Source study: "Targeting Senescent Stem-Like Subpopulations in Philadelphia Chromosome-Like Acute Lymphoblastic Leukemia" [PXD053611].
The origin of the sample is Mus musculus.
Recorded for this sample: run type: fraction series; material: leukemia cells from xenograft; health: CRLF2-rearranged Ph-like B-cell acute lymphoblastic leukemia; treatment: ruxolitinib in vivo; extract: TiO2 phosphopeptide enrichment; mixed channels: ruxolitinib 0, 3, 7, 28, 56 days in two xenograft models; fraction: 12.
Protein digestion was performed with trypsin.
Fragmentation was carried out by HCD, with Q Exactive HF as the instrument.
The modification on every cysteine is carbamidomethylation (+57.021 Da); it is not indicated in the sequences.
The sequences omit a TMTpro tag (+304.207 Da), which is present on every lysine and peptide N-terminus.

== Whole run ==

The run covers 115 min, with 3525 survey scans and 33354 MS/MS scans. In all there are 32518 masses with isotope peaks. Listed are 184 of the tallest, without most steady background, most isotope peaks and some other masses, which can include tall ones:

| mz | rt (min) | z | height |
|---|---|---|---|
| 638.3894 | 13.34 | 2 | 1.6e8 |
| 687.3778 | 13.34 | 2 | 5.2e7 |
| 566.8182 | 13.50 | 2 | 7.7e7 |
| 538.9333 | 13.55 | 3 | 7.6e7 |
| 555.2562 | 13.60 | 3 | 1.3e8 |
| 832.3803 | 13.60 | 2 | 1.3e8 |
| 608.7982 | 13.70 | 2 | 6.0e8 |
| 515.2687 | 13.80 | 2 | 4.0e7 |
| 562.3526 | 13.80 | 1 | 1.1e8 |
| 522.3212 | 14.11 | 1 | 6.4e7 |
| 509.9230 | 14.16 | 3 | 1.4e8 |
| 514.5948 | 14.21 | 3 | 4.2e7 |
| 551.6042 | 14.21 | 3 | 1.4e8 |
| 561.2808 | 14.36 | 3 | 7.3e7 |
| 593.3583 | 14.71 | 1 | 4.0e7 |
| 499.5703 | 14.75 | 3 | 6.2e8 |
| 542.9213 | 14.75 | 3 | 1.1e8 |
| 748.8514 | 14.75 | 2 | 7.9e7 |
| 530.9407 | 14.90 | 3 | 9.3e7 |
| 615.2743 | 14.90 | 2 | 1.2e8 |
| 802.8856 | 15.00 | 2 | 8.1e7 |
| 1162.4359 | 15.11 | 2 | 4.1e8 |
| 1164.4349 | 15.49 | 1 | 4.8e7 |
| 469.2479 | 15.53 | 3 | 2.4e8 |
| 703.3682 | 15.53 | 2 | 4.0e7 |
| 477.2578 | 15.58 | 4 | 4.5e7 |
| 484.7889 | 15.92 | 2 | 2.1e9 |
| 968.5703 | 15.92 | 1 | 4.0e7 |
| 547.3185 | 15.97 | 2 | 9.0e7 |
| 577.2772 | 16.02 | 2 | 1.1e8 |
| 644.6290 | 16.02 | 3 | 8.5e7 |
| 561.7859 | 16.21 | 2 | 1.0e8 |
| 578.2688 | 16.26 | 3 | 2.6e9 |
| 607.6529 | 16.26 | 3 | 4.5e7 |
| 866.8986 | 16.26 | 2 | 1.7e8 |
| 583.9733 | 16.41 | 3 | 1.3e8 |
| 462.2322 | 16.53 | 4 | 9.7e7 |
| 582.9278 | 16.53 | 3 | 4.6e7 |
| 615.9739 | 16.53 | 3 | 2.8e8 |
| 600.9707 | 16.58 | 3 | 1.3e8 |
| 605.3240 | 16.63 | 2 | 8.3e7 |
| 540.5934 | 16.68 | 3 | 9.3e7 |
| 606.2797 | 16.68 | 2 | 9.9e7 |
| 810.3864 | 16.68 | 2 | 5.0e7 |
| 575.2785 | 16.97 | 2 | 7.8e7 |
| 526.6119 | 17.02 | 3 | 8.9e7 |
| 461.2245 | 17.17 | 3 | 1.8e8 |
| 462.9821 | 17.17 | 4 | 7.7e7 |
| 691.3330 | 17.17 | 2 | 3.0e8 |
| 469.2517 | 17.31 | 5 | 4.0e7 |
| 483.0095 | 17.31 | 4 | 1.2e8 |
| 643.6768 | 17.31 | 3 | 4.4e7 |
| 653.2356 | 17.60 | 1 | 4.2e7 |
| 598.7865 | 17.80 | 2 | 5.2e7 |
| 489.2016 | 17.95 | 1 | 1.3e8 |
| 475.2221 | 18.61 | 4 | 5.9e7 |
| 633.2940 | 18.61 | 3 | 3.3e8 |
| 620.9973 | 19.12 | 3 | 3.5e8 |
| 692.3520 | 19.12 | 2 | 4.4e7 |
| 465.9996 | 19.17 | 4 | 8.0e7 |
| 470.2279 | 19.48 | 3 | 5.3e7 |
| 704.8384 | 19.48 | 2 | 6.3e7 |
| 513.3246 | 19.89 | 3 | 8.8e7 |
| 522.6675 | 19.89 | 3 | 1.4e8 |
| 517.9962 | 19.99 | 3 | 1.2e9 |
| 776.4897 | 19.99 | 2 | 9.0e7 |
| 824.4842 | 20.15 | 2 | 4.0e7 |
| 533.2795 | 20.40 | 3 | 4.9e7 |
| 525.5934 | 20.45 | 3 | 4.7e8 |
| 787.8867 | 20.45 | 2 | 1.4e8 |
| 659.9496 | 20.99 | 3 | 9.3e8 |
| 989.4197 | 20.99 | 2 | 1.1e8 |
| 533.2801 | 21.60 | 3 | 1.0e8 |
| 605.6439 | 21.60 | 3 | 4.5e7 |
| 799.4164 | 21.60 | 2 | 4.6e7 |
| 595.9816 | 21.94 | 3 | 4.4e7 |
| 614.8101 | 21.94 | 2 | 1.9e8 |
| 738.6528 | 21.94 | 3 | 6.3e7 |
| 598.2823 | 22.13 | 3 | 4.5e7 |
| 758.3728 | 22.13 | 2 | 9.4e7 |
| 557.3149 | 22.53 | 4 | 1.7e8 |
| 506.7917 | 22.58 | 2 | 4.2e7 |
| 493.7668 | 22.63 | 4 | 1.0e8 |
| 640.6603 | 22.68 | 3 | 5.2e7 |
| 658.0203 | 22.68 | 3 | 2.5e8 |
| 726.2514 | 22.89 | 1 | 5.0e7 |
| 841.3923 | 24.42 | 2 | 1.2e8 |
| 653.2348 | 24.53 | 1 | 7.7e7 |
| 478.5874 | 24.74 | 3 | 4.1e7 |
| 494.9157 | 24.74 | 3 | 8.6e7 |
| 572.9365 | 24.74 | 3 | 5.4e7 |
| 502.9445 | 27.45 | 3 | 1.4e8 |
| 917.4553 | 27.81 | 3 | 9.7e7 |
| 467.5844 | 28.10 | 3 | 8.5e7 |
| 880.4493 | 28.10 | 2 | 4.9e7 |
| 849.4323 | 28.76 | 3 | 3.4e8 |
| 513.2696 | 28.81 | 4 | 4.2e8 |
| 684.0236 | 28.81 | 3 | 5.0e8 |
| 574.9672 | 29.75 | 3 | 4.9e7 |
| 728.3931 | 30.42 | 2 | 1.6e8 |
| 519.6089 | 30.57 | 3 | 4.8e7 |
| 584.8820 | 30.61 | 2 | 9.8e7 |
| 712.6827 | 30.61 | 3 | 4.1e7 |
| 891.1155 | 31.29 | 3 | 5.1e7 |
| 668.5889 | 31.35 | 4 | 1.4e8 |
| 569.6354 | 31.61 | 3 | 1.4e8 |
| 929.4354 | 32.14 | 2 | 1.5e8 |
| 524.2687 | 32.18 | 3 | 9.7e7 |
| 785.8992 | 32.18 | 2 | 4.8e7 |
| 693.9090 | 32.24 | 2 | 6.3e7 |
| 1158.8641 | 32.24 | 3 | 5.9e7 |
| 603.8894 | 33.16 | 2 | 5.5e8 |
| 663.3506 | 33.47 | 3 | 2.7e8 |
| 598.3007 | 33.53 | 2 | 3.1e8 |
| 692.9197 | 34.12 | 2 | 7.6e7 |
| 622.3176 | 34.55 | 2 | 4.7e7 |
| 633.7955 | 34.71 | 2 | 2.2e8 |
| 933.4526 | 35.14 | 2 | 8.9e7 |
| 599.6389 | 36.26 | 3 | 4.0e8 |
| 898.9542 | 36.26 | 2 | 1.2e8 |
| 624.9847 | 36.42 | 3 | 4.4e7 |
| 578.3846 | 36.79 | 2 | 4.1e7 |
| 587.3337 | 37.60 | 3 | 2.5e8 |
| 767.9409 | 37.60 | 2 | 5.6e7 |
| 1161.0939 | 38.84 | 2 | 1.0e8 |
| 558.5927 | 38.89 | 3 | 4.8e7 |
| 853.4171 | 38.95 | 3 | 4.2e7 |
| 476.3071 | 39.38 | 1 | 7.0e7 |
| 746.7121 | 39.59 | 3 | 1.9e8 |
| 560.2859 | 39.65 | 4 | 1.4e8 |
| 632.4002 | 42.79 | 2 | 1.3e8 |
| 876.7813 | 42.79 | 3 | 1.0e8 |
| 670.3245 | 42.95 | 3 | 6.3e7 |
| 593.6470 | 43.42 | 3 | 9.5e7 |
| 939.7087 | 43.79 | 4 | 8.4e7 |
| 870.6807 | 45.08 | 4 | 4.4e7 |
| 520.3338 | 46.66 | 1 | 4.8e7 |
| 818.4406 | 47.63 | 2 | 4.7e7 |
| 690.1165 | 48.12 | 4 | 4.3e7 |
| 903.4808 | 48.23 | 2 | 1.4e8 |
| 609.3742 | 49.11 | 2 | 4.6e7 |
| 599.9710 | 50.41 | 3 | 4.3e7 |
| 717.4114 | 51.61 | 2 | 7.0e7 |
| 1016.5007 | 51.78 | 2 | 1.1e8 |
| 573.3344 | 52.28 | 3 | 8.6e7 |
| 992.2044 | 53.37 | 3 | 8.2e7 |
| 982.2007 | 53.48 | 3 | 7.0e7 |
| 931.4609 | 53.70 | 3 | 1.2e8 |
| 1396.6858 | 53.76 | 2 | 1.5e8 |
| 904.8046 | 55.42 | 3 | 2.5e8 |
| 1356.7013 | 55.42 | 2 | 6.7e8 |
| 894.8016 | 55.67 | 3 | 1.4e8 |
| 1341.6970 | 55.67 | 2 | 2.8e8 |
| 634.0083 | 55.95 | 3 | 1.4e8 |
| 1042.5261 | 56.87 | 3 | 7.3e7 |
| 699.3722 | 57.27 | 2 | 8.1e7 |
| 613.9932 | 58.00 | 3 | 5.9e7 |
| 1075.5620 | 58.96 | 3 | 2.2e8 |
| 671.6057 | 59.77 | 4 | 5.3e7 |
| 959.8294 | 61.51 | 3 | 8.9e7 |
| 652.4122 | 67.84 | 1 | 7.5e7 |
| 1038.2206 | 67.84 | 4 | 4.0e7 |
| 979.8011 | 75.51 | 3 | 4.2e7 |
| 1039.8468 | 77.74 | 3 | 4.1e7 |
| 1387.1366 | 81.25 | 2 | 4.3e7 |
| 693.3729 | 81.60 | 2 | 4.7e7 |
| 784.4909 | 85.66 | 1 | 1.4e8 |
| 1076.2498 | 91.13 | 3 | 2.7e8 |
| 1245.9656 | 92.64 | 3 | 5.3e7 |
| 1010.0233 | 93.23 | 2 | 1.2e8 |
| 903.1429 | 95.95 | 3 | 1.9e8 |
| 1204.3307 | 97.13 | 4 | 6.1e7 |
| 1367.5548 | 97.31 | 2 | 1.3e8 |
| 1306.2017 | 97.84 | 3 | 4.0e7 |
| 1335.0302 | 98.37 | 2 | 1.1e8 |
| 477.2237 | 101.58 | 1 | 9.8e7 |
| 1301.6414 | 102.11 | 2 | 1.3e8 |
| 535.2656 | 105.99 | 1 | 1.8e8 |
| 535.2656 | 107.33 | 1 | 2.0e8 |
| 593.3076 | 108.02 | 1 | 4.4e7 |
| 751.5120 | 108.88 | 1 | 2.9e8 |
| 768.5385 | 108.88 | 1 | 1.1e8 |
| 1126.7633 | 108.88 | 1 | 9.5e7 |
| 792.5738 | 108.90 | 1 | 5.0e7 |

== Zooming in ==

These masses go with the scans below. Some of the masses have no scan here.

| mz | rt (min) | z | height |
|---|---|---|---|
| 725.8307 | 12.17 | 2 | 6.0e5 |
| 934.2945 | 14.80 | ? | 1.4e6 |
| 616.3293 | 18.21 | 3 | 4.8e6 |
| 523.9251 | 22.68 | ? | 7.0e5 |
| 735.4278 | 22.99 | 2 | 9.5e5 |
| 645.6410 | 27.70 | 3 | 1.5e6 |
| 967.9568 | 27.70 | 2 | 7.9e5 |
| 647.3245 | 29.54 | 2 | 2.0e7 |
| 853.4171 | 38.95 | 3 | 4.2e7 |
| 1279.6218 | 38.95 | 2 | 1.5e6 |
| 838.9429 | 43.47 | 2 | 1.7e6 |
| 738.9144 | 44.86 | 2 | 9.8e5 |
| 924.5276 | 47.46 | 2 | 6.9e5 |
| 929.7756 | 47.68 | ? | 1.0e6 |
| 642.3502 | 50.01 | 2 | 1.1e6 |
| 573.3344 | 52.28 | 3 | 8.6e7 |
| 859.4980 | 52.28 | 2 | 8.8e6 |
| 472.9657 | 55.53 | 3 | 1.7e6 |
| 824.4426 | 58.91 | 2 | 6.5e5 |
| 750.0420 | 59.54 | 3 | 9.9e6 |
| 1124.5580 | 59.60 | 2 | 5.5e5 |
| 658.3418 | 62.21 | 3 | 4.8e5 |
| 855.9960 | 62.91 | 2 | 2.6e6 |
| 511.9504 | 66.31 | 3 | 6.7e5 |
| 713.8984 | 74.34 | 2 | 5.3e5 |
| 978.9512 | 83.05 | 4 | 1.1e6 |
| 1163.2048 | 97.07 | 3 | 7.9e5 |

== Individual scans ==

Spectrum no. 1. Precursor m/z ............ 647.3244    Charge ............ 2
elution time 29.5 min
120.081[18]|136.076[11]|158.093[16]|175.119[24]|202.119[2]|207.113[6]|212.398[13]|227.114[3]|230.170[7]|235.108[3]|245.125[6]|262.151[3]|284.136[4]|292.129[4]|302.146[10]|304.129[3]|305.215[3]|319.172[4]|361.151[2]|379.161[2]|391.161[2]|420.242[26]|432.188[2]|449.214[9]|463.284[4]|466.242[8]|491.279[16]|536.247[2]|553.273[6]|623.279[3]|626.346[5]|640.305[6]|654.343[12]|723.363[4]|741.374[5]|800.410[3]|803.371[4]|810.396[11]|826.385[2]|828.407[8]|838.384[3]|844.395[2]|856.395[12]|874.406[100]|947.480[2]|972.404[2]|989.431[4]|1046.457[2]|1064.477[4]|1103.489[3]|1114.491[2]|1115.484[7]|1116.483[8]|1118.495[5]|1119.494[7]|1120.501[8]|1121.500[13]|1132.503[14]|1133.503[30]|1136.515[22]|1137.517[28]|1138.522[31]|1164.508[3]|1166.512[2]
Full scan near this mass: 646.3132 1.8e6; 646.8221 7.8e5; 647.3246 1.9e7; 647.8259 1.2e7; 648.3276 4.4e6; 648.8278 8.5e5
Likeliest peptide: DAYSSFGSR, probability 99%
Identified fragments:
175.119	y1
262.151	y2
319.172	y3
466.242	y4
553.273	y5
640.305	y6
803.371	y7
874.406	y8
420.242	b1
491.279	b2
654.343	b3
741.374	b4
828.407	b5
158.093	y1-NH3
245.125	y2-NH3
302.146	y3-NH3
449.214	y4-NH3
536.247	y5-NH3
623.279	y6-NH3
856.395	y8-H2O
723.363	b4-H2O
810.396	b5-H2O
463.284	a2
626.346	a3
800.410	a5
207.113	internal-AY-CO
235.108	internal-AY
292.129	internal-SFG
379.161	internal-SSFG
120.081	imm. F
136.076	imm. Y
305.215	cleaved tag

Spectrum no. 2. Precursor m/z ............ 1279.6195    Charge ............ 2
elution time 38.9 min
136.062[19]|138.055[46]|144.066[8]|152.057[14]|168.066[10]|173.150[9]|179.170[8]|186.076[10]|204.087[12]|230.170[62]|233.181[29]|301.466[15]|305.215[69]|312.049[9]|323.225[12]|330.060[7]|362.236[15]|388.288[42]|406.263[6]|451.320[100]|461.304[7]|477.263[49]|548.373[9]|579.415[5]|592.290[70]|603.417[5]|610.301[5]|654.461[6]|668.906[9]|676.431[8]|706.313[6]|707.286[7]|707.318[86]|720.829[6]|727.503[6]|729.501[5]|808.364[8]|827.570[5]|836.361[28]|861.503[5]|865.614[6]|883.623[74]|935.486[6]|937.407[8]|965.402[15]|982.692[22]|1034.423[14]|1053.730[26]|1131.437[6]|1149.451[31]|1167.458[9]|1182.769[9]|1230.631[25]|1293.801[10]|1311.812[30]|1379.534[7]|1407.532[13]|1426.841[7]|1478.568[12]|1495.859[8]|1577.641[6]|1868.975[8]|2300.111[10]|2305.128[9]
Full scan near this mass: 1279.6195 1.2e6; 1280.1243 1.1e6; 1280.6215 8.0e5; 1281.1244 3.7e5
Likeliest peptide: GDDDEES(ph)DEEAVKK, probability 99%
Identified fragments:
451.320	y1
883.623	y2
982.692	y3
1053.730	y4
1182.769	y5
1311.812	y6
1426.841	y7
362.236	b1
477.263	b2
592.290	b3
707.318	b4
836.361	b5
965.402	b6
865.614	y2-H2O
1293.801	y6-H2O
1495.859	y8-H3PO4
1868.975	y11-H3PO4
1034.423	b7-H3PO4
1149.451	b8-H3PO4
1407.532	b10-H3PO4
1478.568	b11-H3PO4
1577.641	b12-H3PO4
808.364	a5
937.407	a6
1230.631	precursor-H3PO4(2+)
603.417	internal-AVK
305.215	cleaved tag

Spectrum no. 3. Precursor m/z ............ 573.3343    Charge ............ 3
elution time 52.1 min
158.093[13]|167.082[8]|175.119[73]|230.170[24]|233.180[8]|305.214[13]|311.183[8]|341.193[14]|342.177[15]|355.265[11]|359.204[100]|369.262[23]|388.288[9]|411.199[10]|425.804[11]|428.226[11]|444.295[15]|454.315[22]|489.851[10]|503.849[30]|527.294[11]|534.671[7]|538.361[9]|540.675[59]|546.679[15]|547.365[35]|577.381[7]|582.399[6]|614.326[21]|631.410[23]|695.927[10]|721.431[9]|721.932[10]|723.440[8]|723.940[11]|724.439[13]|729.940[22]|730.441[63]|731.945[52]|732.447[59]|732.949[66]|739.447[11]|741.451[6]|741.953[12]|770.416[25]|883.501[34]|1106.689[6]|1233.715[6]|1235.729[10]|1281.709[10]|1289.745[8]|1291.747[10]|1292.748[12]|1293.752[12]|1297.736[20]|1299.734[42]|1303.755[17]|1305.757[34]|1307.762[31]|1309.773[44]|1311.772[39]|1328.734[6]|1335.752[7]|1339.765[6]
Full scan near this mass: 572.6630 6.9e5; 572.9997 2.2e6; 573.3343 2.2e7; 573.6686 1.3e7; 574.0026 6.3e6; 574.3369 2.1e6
Likeliest peptide: KLGVSVS(ph)PSR, probability 98%
Identified fragments:
175.119	y1
359.204	y3
369.262	b1(2+)
425.804	b2(2+)
454.315	b3(2+)
503.849	b4(2+)
547.365	b5(2+)
158.093	y1-NH3
341.193	y3-H2O
342.177	y3-NH3
428.226	y4-H3PO4
527.294	y5-H3PO4
614.326	y6-H3PO4
770.416	y8-H3PO4
883.501	y9-H3PO4
538.361	b5-H2O(2+)
631.410	b7-H3PO4(2+)
540.675	precursor-H3PO4(3+)
305.214	cleaved tag

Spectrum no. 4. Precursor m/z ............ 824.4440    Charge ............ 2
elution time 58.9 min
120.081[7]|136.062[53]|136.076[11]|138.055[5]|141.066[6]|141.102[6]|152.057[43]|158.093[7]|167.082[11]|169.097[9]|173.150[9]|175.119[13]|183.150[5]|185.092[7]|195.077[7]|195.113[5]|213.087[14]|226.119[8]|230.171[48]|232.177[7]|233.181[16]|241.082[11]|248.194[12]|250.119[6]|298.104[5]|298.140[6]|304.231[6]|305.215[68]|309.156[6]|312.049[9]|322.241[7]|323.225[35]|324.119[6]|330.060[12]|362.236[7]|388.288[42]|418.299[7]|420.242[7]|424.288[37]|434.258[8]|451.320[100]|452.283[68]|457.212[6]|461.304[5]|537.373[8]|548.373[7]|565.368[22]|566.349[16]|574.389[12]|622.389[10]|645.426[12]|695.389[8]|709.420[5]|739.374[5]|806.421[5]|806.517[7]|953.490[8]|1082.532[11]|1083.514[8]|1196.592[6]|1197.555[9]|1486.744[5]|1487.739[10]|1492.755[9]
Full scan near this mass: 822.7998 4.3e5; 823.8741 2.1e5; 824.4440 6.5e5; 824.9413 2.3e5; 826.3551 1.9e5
Likeliest peptide: FLGSDEEDK, probability 99%
Identified fragments:
451.320	y1
566.349	y2
695.389	y3
1083.514	y7
1196.592	y8
452.283	b1
565.368	b2
622.389	b3
709.420	b4
953.490	b6
1082.532	b7
1197.555	b8
806.421	y4-H2O
424.288	a1
537.373	a2
120.081	imm. F
305.215	cleaved tag

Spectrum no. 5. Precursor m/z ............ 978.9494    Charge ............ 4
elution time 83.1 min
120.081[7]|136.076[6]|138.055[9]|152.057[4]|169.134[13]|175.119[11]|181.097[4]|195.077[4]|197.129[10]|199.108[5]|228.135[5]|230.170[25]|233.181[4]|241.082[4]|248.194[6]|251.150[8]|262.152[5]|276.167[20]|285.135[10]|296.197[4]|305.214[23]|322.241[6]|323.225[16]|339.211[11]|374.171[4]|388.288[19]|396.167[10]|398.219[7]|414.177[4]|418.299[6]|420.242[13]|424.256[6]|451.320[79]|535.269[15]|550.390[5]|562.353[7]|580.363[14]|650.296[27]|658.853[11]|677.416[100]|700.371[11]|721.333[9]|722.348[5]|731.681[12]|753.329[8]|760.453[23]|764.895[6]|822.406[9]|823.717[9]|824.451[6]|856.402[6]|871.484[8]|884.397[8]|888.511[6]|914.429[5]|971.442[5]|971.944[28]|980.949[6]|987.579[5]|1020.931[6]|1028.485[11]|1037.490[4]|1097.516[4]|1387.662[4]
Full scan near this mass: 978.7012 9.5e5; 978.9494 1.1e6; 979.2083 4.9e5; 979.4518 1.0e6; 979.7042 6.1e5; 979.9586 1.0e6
Likeliest peptide: DDDAYKT(ph)EDS(ph)DDIHFEPVVQM(ox)PEK selected as M+1, probability 80%; alternatively DDDAYKT(ph)EDS(ph)DDIHFEPVVQ(deam)M(ox)PEK, probability 15%
Identified fragments, assuming the first:
451.320	y1
580.363	y2
677.416	y3
339.211	y3(2+)
824.451	y4
420.242	b1
535.269	b2
650.296	b3
721.333	b4
884.397	b5
658.853	b6(2+)
562.353	y2-H2O
760.453	y4-CH4SO
888.511	y5-CH4SO
987.579	y6-CH4SO
700.371	b7-H3PO4(2+)
764.895	b8-H3PO4(2+)
822.406	b9-H3PO4(2+)
1020.931	b12-H3PO4(2+)
856.402	a5
169.134	internal-PV-CO
197.129	internal-PV
228.135	internal-VQ
251.150	internal-IH
285.135	internal-HF
296.197	internal-PVV
374.171	internal-FEP
396.167	internal-HFE-H2O
398.219	internal-IHF
414.177	internal-HFE
424.256	internal-PVVQ
120.081	imm. F
136.076	imm. Y
305.214	cleaved tag

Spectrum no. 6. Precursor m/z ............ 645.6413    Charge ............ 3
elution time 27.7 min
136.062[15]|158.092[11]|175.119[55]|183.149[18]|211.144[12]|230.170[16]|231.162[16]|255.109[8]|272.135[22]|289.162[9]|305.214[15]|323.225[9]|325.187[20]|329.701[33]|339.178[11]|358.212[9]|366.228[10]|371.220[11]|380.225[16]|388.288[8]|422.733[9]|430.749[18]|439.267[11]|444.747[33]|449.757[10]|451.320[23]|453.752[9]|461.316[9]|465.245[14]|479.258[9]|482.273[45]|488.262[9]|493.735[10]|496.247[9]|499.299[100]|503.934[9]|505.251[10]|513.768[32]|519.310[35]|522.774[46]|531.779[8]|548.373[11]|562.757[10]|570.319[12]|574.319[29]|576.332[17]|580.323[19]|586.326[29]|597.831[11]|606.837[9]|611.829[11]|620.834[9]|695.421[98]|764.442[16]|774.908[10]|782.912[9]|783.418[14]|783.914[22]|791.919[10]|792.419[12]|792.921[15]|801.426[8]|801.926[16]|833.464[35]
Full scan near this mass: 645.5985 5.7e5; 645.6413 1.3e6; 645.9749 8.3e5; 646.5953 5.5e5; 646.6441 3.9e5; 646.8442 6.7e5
Likeliest peptide: RQS(ph)TESS(ph)PVPLNR, probability 90%; alternatively RQST(ph)ESS(ph)PVPLNR, probability 10%
Identified fragments, assuming the first:
175.119	y1
289.162	y2
499.299	y4
695.421	y6
461.316	b1
231.162	b1(2+)
493.735	b5(2+)
158.092	y1-NH3
272.135	y2-NH3
482.273	y4-NH3
764.442	y7-H3PO4
329.701	b3-H3PO4(2+)
380.225	b4-H3PO4(2+)
444.747	b5-H3PO4(2+)
488.262	b6-H3PO4(2+)
325.187	internal-PLN
305.214	cleaved tag

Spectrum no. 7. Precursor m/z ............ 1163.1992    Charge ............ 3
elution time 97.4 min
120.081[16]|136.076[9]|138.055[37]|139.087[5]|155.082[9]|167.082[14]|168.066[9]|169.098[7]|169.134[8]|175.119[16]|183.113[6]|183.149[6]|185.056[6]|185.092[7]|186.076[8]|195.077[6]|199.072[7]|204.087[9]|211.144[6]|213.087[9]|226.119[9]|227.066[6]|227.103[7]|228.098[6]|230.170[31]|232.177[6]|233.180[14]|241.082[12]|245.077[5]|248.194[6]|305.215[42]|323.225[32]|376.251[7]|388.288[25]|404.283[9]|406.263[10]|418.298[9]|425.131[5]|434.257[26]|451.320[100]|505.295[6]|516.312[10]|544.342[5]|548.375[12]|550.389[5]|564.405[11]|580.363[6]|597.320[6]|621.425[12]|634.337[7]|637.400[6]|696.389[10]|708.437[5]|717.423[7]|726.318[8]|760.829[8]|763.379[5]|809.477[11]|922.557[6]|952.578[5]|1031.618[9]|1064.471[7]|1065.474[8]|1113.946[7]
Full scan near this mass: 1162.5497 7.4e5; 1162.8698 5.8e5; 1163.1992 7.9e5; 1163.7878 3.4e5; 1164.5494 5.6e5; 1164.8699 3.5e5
Likeliest peptide: unidentified

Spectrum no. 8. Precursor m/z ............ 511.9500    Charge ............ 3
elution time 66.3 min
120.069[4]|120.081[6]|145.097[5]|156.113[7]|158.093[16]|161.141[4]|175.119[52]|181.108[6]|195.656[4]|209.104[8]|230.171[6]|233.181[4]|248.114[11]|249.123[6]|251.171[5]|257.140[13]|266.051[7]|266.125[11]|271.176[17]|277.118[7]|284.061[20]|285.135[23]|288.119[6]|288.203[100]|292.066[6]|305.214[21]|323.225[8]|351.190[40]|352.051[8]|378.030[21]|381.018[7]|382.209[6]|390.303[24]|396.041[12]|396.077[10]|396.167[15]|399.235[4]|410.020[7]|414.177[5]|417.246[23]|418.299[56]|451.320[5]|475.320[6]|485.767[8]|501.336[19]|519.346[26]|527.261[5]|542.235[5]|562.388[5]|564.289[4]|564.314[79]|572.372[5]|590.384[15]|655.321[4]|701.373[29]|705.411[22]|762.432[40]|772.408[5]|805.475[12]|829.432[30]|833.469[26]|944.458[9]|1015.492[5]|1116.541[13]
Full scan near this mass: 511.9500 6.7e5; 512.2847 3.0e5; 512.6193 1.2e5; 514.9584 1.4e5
Likeliest peptide: ITADGAHFELR, probability 99%
Identified fragments:
175.119	y1
288.203	y2
417.246	y3
564.314	y4
701.373	y5
351.190	y5(2+)
772.408	y6
829.432	y7
944.458	y8
1015.492	y9
1116.541	y10
418.299	b1
519.346	b2
590.384	b3
705.411	b4
762.432	b5
833.469	b6
485.767	b7(2+)
158.093	y1-NH3
271.176	y2-NH3
399.235	y3-H2O
501.336	b2-H2O
572.372	b3-H2O
390.303	a1
562.388	a3
805.475	a6
181.108	internal-AH-CO
209.104	internal-AH
249.123	internal-FE-CO
257.140	internal-HF-CO
266.125	internal-GAH
277.118	internal-FE
285.135	internal-HF
288.119	internal-TAD
396.167	internal-HFE-H2O
414.177	internal-HFE
527.261	internal-HFEL
120.081	imm. F
305.214	cleaved tag

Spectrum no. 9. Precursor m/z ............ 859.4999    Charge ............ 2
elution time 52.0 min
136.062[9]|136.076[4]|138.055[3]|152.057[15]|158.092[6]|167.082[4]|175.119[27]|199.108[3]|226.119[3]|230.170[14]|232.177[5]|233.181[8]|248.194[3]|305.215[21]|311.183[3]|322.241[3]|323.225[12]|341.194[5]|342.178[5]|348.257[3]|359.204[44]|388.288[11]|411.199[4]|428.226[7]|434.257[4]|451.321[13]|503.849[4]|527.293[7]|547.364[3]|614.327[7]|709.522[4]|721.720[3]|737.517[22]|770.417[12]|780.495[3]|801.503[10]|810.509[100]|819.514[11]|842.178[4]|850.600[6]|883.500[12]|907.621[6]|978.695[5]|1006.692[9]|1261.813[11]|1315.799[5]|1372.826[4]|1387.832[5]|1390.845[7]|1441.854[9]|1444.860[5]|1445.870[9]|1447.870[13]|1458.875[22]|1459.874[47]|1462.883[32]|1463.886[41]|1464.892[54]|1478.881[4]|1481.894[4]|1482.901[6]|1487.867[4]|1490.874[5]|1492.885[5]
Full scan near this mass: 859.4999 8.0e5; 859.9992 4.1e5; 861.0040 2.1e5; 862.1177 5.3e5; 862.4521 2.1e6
Same neutral mass as scan 3, in a different charge state and at about the same time. Shared peaks include that scan's b5(2+), y1 and y3.
Likeliest peptide: KLGVSVS(ph)PSR, probability 99%
Identified fragments:
175.119	y1
359.204	y3
737.517	b1
850.600	b2
907.621	b3
1006.692	b4
547.364	b5(2+)
158.092	y1-NH3
341.194	y3-H2O
342.178	y3-NH3
428.226	y4-H3PO4
527.293	y5-H3PO4
614.327	y6-H3PO4
770.417	y8-H3PO4
883.500	y9-H3PO4
1261.813	b7-H3PO4
709.522	a1
978.695	a4
810.509	precursor-H3PO4(2+)
305.215	cleaved tag

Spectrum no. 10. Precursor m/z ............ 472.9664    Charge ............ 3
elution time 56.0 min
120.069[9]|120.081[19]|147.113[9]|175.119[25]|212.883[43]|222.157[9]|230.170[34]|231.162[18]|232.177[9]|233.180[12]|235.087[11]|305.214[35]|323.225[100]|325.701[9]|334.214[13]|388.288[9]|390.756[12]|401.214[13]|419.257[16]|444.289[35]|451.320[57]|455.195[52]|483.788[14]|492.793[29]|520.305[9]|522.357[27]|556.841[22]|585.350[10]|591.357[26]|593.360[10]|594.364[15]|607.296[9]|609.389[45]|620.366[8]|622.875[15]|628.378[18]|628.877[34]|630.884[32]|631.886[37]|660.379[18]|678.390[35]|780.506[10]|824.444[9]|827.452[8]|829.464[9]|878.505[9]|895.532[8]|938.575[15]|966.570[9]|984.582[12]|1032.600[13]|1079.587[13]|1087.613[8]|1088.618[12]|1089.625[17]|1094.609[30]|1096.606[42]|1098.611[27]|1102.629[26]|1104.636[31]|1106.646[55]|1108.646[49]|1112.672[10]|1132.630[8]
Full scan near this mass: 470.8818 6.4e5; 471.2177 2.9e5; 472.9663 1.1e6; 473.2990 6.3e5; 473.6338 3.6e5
Likeliest peptide: RFSLSAK, probability 95%
Identified fragments:
451.320	y1
522.357	y2
609.389	y3
231.162	b1(2+)
895.532	b5
966.570	b6
483.788	b6(2+)
591.357	b2-NH3
678.390	b3-NH3
878.505	b5-NH3
938.575	a6
120.081	imm. F
305.214	cleaved tag

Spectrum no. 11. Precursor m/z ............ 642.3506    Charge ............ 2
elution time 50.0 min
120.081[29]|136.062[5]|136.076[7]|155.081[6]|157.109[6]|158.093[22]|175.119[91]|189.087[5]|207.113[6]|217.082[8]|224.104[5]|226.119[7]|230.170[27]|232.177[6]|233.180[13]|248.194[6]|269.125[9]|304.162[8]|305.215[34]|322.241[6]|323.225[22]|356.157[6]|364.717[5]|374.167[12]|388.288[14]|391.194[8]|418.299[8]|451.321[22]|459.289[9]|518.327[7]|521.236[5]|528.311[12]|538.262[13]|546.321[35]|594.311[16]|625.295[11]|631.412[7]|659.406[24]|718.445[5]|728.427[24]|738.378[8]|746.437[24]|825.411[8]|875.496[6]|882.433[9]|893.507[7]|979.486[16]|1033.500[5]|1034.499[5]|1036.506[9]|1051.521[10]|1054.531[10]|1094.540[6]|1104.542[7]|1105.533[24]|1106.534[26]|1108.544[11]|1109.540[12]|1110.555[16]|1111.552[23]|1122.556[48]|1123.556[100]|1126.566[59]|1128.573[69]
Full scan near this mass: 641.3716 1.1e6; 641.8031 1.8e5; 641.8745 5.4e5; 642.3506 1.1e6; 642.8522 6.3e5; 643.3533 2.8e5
Likeliest peptide: PGSLSFSER, probability 99%
Identified fragments:
175.119	y1
304.162	y2
391.194	y3
538.262	y4
625.295	y5
738.378	y6
825.411	y7
882.433	y8
459.289	b2
546.321	b3
659.406	b4
746.437	b5
893.507	b6
157.109	y1-H2O
158.093	y1-NH3
374.167	y3-NH3
521.236	y4-NH3
528.311	b3-H2O
728.427	b5-H2O
875.496	b6-H2O
518.327	a3
631.412	a4
718.445	a5
120.081	imm. F
305.215	cleaved tag

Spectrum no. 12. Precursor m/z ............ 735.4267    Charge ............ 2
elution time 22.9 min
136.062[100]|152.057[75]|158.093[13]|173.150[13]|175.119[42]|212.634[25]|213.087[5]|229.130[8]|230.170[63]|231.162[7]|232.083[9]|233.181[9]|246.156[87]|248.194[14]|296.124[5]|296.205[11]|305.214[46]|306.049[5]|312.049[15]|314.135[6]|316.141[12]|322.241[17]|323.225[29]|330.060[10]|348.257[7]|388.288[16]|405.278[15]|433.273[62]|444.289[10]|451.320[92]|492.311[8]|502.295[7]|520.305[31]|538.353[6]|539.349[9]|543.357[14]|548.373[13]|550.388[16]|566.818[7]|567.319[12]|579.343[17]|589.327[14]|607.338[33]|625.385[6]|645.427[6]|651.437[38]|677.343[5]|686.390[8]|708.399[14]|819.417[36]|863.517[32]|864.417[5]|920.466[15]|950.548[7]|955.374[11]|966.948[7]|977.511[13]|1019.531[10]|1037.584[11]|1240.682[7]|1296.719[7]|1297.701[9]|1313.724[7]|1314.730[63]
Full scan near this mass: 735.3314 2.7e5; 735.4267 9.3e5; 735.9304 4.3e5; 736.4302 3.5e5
Likeliest peptide: QSSPDTVK, probability 99%
Identified fragments:
451.320	y1
550.388	y2
651.437	y3
863.517	y5
950.548	y6
1037.584	y7
433.273	b1
520.305	b2
607.338	b3
819.417	b5
920.466	b6
1019.531	b7
502.295	b2-H2O
589.327	b3-H2O
405.278	a1
492.311	a2
579.343	a3
296.124	internal-PDT-H2O
314.135	internal-PDT
305.214	cleaved tag

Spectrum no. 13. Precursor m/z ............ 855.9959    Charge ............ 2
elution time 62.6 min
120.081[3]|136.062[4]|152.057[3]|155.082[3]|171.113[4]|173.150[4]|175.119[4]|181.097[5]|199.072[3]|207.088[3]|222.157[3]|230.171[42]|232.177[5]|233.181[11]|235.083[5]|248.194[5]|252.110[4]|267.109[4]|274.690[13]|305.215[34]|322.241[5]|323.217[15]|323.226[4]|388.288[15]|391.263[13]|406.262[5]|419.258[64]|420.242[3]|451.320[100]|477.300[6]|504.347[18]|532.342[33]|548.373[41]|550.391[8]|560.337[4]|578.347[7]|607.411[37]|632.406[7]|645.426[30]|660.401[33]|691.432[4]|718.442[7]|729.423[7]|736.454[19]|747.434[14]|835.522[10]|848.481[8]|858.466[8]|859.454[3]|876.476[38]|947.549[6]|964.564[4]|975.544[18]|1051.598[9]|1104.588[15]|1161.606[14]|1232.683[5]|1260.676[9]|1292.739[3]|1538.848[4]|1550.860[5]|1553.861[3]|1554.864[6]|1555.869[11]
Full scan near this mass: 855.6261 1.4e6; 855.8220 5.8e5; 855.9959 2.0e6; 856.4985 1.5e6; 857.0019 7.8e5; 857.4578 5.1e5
Likeliest peptide: NLQSEVEGVK, probability 99%
Identified fragments:
451.320	y1
550.391	y2
607.411	y3
736.454	y4
835.522	y5
964.564	y6
1051.598	y7
1292.739	y9
419.258	b1
532.342	b2
660.401	b3
747.434	b4
876.476	b5
975.544	b6
1104.588	b7
1161.606	b8
1260.676	b9
718.442	y4-H2O
729.423	b4-H2O
858.466	b5-H2O
859.454	b5-NH3
391.263	a1
504.347	a2
632.406	a3
848.481	a5
947.549	a6
1232.683	a9
305.215	cleaved tag

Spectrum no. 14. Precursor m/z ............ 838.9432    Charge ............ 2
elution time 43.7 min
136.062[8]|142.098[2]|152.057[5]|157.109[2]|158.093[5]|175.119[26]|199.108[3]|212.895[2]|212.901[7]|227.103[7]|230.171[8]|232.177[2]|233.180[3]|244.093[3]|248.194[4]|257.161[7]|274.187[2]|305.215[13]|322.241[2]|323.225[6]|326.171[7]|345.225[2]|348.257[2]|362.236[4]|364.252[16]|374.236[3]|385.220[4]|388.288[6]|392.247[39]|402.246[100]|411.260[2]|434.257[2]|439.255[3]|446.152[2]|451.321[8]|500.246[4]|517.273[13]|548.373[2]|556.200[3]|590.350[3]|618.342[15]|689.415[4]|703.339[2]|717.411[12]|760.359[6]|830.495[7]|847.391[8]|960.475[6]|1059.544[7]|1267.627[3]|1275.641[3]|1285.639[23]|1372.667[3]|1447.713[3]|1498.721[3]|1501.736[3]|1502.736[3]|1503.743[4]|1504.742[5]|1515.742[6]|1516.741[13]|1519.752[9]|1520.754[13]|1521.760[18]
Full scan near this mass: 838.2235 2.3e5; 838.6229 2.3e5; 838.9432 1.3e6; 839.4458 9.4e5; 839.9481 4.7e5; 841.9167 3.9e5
Likeliest peptide: SPEVLSGGEDGAVR, probability 99%
Identified fragments:
175.119	y1
274.187	y2
345.225	y3
402.246	y4
517.273	y5
703.339	y7
760.359	y8
847.391	y9
960.475	y10
1059.544	y11
1285.639	y13
392.247	b1
618.342	b3
717.411	b4
830.495	b5
1275.641	b10
157.109	y1-H2O
158.093	y1-NH3
257.161	y2-NH3
385.220	y4-NH3
500.246	y5-NH3
1267.627	y13-H2O
364.252	a1
590.350	a3
689.415	a4
199.108	internal-PE-CO
227.103	internal-PE
244.093	internal-GGE
326.171	internal-PEV
439.255	internal-PEVL
305.215	cleaved tag

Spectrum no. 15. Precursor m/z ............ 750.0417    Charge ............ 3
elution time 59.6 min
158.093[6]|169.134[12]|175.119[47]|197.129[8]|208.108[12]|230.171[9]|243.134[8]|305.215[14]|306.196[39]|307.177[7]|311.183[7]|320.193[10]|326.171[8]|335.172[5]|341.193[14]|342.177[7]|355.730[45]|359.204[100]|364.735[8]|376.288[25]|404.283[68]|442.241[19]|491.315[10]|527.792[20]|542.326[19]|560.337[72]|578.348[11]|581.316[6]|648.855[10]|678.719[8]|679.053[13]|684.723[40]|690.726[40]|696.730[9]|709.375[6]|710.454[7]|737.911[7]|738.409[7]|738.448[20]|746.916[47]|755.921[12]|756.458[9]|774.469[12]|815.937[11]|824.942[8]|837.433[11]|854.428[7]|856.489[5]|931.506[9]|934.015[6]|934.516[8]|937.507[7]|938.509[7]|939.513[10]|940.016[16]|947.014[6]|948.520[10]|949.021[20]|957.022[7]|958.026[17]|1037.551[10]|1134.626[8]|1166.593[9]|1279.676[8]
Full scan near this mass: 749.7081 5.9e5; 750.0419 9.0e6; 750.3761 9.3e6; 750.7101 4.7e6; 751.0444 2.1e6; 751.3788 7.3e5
Likeliest peptide: VSS(ph)PVLETVQQRT(ph)PSR, probability 95%
Identified fragments:
175.119	y1
359.204	y3
404.283	b1
491.315	b2
854.428	b5
158.093	y1-NH3
341.193	y3-H2O
342.177	y3-NH3
442.241	y4-H3PO4
527.792	y9-H3PO4(2+)
648.855	y11-H3PO4(2+)
746.916	y13-H3PO4(2+)
560.337	b3-H3PO4
756.458	b5-H3PO4
376.288	a1
169.134	internal-PV-CO
197.129	internal-PV
243.134	internal-LE
305.215	cleaved tag

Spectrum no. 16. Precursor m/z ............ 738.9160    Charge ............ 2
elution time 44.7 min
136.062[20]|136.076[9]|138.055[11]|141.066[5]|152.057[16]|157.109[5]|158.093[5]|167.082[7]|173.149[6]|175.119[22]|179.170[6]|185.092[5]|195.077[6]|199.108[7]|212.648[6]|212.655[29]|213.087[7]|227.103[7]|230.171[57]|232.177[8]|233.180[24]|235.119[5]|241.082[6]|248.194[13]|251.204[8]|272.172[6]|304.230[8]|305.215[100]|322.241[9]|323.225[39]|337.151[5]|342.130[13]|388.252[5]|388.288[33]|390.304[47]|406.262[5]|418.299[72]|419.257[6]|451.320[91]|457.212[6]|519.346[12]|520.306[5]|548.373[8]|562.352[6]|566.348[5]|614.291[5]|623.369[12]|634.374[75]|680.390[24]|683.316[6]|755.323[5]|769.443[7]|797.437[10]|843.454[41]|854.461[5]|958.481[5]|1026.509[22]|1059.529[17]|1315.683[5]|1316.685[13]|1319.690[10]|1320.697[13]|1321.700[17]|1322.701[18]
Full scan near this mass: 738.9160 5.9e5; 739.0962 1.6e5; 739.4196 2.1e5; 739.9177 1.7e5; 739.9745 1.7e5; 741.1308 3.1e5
Likeliest peptide: ITDYGGDK, probability 99%
Identified fragments:
451.320	y1
566.348	y2
623.369	y3
680.390	y4
843.454	y5
958.481	y6
1059.529	y7
418.299	b1
519.346	b2
634.374	b3
797.437	b4
854.461	b5
1026.509	b7
390.304	a1
769.443	a4
136.076	imm. Y
305.215	cleaved tag

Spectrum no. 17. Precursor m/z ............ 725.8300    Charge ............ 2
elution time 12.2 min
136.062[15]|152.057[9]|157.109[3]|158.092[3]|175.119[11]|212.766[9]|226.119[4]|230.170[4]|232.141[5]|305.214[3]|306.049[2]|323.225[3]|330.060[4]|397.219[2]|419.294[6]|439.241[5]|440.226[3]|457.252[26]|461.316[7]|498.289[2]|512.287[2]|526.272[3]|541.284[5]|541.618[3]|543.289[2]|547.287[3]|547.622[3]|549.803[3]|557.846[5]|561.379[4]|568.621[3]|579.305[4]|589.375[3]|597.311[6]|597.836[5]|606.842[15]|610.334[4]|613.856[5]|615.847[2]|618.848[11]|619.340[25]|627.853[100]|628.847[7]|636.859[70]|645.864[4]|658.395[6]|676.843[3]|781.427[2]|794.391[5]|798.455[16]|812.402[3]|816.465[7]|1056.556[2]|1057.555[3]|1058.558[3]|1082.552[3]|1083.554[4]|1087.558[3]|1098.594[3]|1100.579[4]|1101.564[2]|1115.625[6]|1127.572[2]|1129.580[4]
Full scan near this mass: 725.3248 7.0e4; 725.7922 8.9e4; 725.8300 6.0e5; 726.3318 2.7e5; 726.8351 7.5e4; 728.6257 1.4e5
Likeliest peptide: RGAS(ph)AS(ph)PQGR, probability 90%
Identified fragments:
175.119	y1
232.141	y2
457.252	y4
461.316	b1
589.375	b3
157.109	y1-H2O
158.092	y1-NH3
439.241	y4-H2O
440.226	y4-NH3
526.272	y5-H3PO4
597.311	y6-H3PO4
658.395	b4-H3PO4
561.379	a3
676.843	precursor-H3PO4(2+)
305.214	cleaved tag

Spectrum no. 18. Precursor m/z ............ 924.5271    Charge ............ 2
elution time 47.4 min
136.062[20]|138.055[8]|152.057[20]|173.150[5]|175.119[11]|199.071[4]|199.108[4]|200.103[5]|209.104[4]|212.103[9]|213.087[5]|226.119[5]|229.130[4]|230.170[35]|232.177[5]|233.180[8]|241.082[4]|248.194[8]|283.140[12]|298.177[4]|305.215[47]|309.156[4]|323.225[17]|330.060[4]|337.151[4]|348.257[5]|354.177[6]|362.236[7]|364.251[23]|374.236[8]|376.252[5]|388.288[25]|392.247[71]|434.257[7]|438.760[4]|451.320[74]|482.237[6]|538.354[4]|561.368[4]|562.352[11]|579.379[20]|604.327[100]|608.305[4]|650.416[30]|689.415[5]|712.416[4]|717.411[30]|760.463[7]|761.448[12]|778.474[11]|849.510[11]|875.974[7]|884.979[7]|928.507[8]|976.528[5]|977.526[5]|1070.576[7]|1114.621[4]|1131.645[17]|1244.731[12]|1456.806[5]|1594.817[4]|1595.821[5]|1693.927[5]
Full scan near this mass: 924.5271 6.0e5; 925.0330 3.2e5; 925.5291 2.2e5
Likeliest peptide: SPDLPNAAQAQK, probability 99%
Identified fragments:
451.320	y1
579.379	y2
650.416	y3
778.474	y4
849.510	y5
1131.645	y8
1244.731	y9
1456.806	y11
392.247	b1
604.327	b3
717.411	b4
928.507	b6
1070.576	b8
561.368	y2-H2O
562.352	y2-NH3
760.463	y4-H2O
761.448	y4-NH3
1114.621	y8-NH3
364.251	a1
689.415	a4
200.103	internal-AQ
212.103	internal-PN
213.087	internal-PD
283.140	internal-PNA
354.177	internal-PNAA
482.237	internal-PNAAQ
608.305	internal-PDLPNA
305.215	cleaved tag

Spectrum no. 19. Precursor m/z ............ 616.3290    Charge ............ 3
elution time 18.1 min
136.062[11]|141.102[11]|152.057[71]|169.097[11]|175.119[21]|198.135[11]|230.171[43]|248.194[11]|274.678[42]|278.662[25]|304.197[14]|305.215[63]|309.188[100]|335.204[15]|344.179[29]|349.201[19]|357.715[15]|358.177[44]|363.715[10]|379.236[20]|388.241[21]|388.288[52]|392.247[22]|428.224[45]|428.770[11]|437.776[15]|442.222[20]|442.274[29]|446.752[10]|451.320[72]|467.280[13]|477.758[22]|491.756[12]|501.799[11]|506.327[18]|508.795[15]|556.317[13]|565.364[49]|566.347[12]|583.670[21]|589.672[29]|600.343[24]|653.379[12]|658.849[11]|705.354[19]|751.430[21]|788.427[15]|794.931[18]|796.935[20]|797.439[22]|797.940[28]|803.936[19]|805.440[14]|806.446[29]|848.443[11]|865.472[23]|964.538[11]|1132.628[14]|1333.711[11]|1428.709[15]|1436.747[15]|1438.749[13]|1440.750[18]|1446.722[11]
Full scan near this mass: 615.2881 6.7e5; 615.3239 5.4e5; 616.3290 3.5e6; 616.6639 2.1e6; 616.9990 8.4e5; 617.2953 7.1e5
Likeliest peptide: SRS(ph)PAVNGENK, probability 99%
Identified fragments:
451.320	y1
565.364	y2
751.430	y4
865.472	y5
964.538	y6
1132.628	y8
392.247	b1
274.678	b2(2+)
358.177	b3(2+)
442.222	b5(2+)
491.756	b6(2+)
848.443	y5-NH3
309.188	b3-H3PO4(2+)
357.715	b4-H3PO4(2+)
583.670	precursor-H3PO4(3+)
305.215	cleaved tag

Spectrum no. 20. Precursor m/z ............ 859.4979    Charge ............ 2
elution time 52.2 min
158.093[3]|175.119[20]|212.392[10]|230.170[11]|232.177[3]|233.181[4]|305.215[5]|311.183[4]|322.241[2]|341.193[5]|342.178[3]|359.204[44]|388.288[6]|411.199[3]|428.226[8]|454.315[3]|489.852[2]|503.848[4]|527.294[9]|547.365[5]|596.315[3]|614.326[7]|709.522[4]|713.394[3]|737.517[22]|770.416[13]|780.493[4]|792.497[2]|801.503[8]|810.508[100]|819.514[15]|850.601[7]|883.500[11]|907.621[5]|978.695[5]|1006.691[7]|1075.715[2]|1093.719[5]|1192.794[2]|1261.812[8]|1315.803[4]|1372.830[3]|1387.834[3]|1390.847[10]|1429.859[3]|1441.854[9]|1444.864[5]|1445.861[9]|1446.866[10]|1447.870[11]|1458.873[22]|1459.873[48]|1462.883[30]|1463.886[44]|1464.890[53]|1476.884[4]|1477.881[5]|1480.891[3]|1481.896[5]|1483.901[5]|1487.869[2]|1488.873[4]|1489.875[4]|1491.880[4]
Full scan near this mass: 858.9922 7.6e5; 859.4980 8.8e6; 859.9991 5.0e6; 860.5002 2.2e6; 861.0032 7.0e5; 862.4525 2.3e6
Same neutral mass as scan 3, at another charge and at about the same time. Recurring here: scan 3's b5(2+), y1 and y3.
Likeliest peptide: KLGVSVS(ph)PSR, probability 99%
Identified fragments:
175.119	y1
359.204	y3
737.517	b1
850.601	b2
907.621	b3
1006.691	b4
1093.719	b5
547.365	b5(2+)
1192.794	b6
158.093	y1-NH3
341.193	y3-H2O
342.178	y3-NH3
428.226	y4-H3PO4
527.294	y5-H3PO4
614.326	y6-H3PO4
713.394	y7-H3PO4
770.416	y8-H3PO4
883.500	y9-H3PO4
1075.715	b5-H2O
1261.812	b7-H3PO4
709.522	a1
978.695	a4
810.508	precursor-H3PO4(2+)
305.215	cleaved tag

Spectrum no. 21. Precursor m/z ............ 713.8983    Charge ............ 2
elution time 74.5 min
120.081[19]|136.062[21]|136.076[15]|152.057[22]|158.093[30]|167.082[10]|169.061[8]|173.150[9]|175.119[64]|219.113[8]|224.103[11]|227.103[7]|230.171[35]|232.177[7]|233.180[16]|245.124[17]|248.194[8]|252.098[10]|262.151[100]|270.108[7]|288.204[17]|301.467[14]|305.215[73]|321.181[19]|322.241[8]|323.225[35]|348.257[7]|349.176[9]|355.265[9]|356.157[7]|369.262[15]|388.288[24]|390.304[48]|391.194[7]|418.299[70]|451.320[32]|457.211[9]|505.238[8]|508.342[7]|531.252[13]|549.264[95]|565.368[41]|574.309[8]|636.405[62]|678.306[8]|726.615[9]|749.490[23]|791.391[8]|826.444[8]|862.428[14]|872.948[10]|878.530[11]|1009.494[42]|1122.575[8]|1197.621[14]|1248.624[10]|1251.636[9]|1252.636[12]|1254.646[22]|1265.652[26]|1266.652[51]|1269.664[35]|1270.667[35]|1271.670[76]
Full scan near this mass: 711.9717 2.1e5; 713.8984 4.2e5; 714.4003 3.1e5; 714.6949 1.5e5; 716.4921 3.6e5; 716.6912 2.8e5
Likeliest peptide: IFAIEGTESR, probability 99%
Identified fragments:
175.119	y1
262.151	y2
391.194	y3
549.264	y5
678.306	y6
791.391	y7
862.428	y8
1009.494	y9
418.299	b1
565.368	b2
636.405	b3
749.490	b4
878.530	b5
158.093	y1-NH3
245.124	y2-NH3
531.252	y5-H2O
390.304	a1
219.113	internal-FA
120.081	imm. F
305.215	cleaved tag

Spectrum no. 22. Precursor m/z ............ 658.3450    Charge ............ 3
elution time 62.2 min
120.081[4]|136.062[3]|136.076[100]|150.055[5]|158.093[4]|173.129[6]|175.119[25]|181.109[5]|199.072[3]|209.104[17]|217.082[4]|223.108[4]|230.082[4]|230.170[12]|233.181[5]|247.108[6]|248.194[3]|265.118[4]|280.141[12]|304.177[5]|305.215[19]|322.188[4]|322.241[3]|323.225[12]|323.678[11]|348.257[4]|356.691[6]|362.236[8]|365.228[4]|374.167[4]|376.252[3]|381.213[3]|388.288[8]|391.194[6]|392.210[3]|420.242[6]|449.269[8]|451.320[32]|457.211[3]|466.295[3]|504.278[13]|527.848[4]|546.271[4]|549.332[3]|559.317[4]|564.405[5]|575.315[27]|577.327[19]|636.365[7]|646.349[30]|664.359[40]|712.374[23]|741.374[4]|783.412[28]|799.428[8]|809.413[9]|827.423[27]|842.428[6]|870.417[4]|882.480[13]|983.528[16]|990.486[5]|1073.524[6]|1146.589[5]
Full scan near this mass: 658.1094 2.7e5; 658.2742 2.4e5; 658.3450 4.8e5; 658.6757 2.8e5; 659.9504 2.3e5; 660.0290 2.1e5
Likeliest peptide: GSQSYYTVAHAISER, probability 90%
Identified fragments:
175.119	y1
391.194	y3
504.278	y4
575.315	y5
712.374	y6
356.691	y6(2+)
783.412	y7
392.210	y7(2+)
882.480	y8
983.528	y9
1146.589	y10
362.236	b1
449.269	b2
577.327	b3
664.359	b4
827.423	b5
990.486	b6
158.093	y1-NH3
374.167	y3-NH3
559.317	b3-H2O
646.349	b4-H2O
809.413	b5-H2O
1073.524	b7-H2O
549.332	a3
636.365	a4
799.428	a5
181.109	internal-AH-CO
199.072	internal-SE-H2O
209.104	internal-AH
217.082	internal-SE
247.108	internal-YT-H2O
265.118	internal-YT
280.141	internal-AHA
322.188	internal-HAI
136.076	imm. Y
305.215	cleaved tag

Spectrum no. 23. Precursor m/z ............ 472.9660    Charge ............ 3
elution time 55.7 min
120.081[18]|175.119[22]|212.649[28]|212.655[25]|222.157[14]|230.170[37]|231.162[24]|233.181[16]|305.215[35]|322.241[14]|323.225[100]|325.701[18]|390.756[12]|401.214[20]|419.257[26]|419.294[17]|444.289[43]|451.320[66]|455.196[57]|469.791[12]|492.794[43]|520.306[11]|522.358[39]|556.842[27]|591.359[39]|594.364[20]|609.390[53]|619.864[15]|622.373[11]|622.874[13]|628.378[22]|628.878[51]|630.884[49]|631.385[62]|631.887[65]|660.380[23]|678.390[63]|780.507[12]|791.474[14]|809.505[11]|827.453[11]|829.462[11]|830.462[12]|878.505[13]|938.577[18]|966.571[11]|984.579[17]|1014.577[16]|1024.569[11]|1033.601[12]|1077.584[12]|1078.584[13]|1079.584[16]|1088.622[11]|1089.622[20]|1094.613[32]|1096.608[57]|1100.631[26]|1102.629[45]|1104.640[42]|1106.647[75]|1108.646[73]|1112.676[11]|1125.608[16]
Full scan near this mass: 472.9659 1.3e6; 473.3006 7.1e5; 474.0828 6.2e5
The same precursor as scan 10 and at about the same time. Shared peaks include scan 10's b1(2+), b6, y1, y2 and y3.
Likeliest peptide: RFSLSAK, probability 99%
Identified fragments:
451.320	y1
522.358	y2
609.390	y3
809.505	y5
231.162	b1(2+)
966.571	b6
591.359	b2-NH3
678.390	b3-NH3
791.474	b4-NH3
878.505	b5-NH3
938.577	a6
120.081	imm. F
305.215	cleaved tag

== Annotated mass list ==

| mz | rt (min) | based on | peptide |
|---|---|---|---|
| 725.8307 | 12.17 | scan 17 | RGAS(ph)AS(ph)PQGR |
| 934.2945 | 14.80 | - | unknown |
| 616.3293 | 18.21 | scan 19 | SRS(ph)PAVNGENK |
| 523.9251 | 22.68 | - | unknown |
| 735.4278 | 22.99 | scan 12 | QSSPDTVK |
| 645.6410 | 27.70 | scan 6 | RQS(ph)TESS(ph)PVPLNR (site uncertain) |
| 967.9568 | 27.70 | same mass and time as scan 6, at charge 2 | RQS(ph)TESS(ph)PVPLNR (site uncertain) |
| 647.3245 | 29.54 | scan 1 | DAYSSFGSR |
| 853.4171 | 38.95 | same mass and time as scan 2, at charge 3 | GDDDEES(ph)DEEAVKK |
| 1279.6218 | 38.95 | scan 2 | GDDDEES(ph)DEEAVKK |
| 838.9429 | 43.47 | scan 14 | SPEVLSGGEDGAVR |
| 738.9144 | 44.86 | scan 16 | ITDYGGDK |
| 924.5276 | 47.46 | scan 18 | SPDLPNAAQAQK |
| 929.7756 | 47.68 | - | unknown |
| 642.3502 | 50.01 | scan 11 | PGSLSFSER |
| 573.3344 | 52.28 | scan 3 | KLGVSVS(ph)PSR |
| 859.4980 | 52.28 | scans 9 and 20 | KLGVSVS(ph)PSR |
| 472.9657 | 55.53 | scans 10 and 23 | RFSLSAK |
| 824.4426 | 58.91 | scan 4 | FLGSDEEDK |
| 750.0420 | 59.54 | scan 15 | VSS(ph)PVLETVQQRT(ph)PSR |
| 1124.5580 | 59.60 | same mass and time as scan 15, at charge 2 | VSS(ph)PVLETVQQRT(ph)PSR |
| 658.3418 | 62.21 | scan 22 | GSQSYYTVAHAISER |
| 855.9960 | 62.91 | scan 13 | NLQSEVEGVK |
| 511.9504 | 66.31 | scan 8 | ITADGAHFELR |
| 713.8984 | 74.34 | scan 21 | IFAIEGTESR |
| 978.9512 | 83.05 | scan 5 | DDDAYKT(ph)EDS(ph)DDIHFEPVVQM(ox)PEK selected as M+1 (uncertain) |
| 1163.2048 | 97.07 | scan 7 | unknown |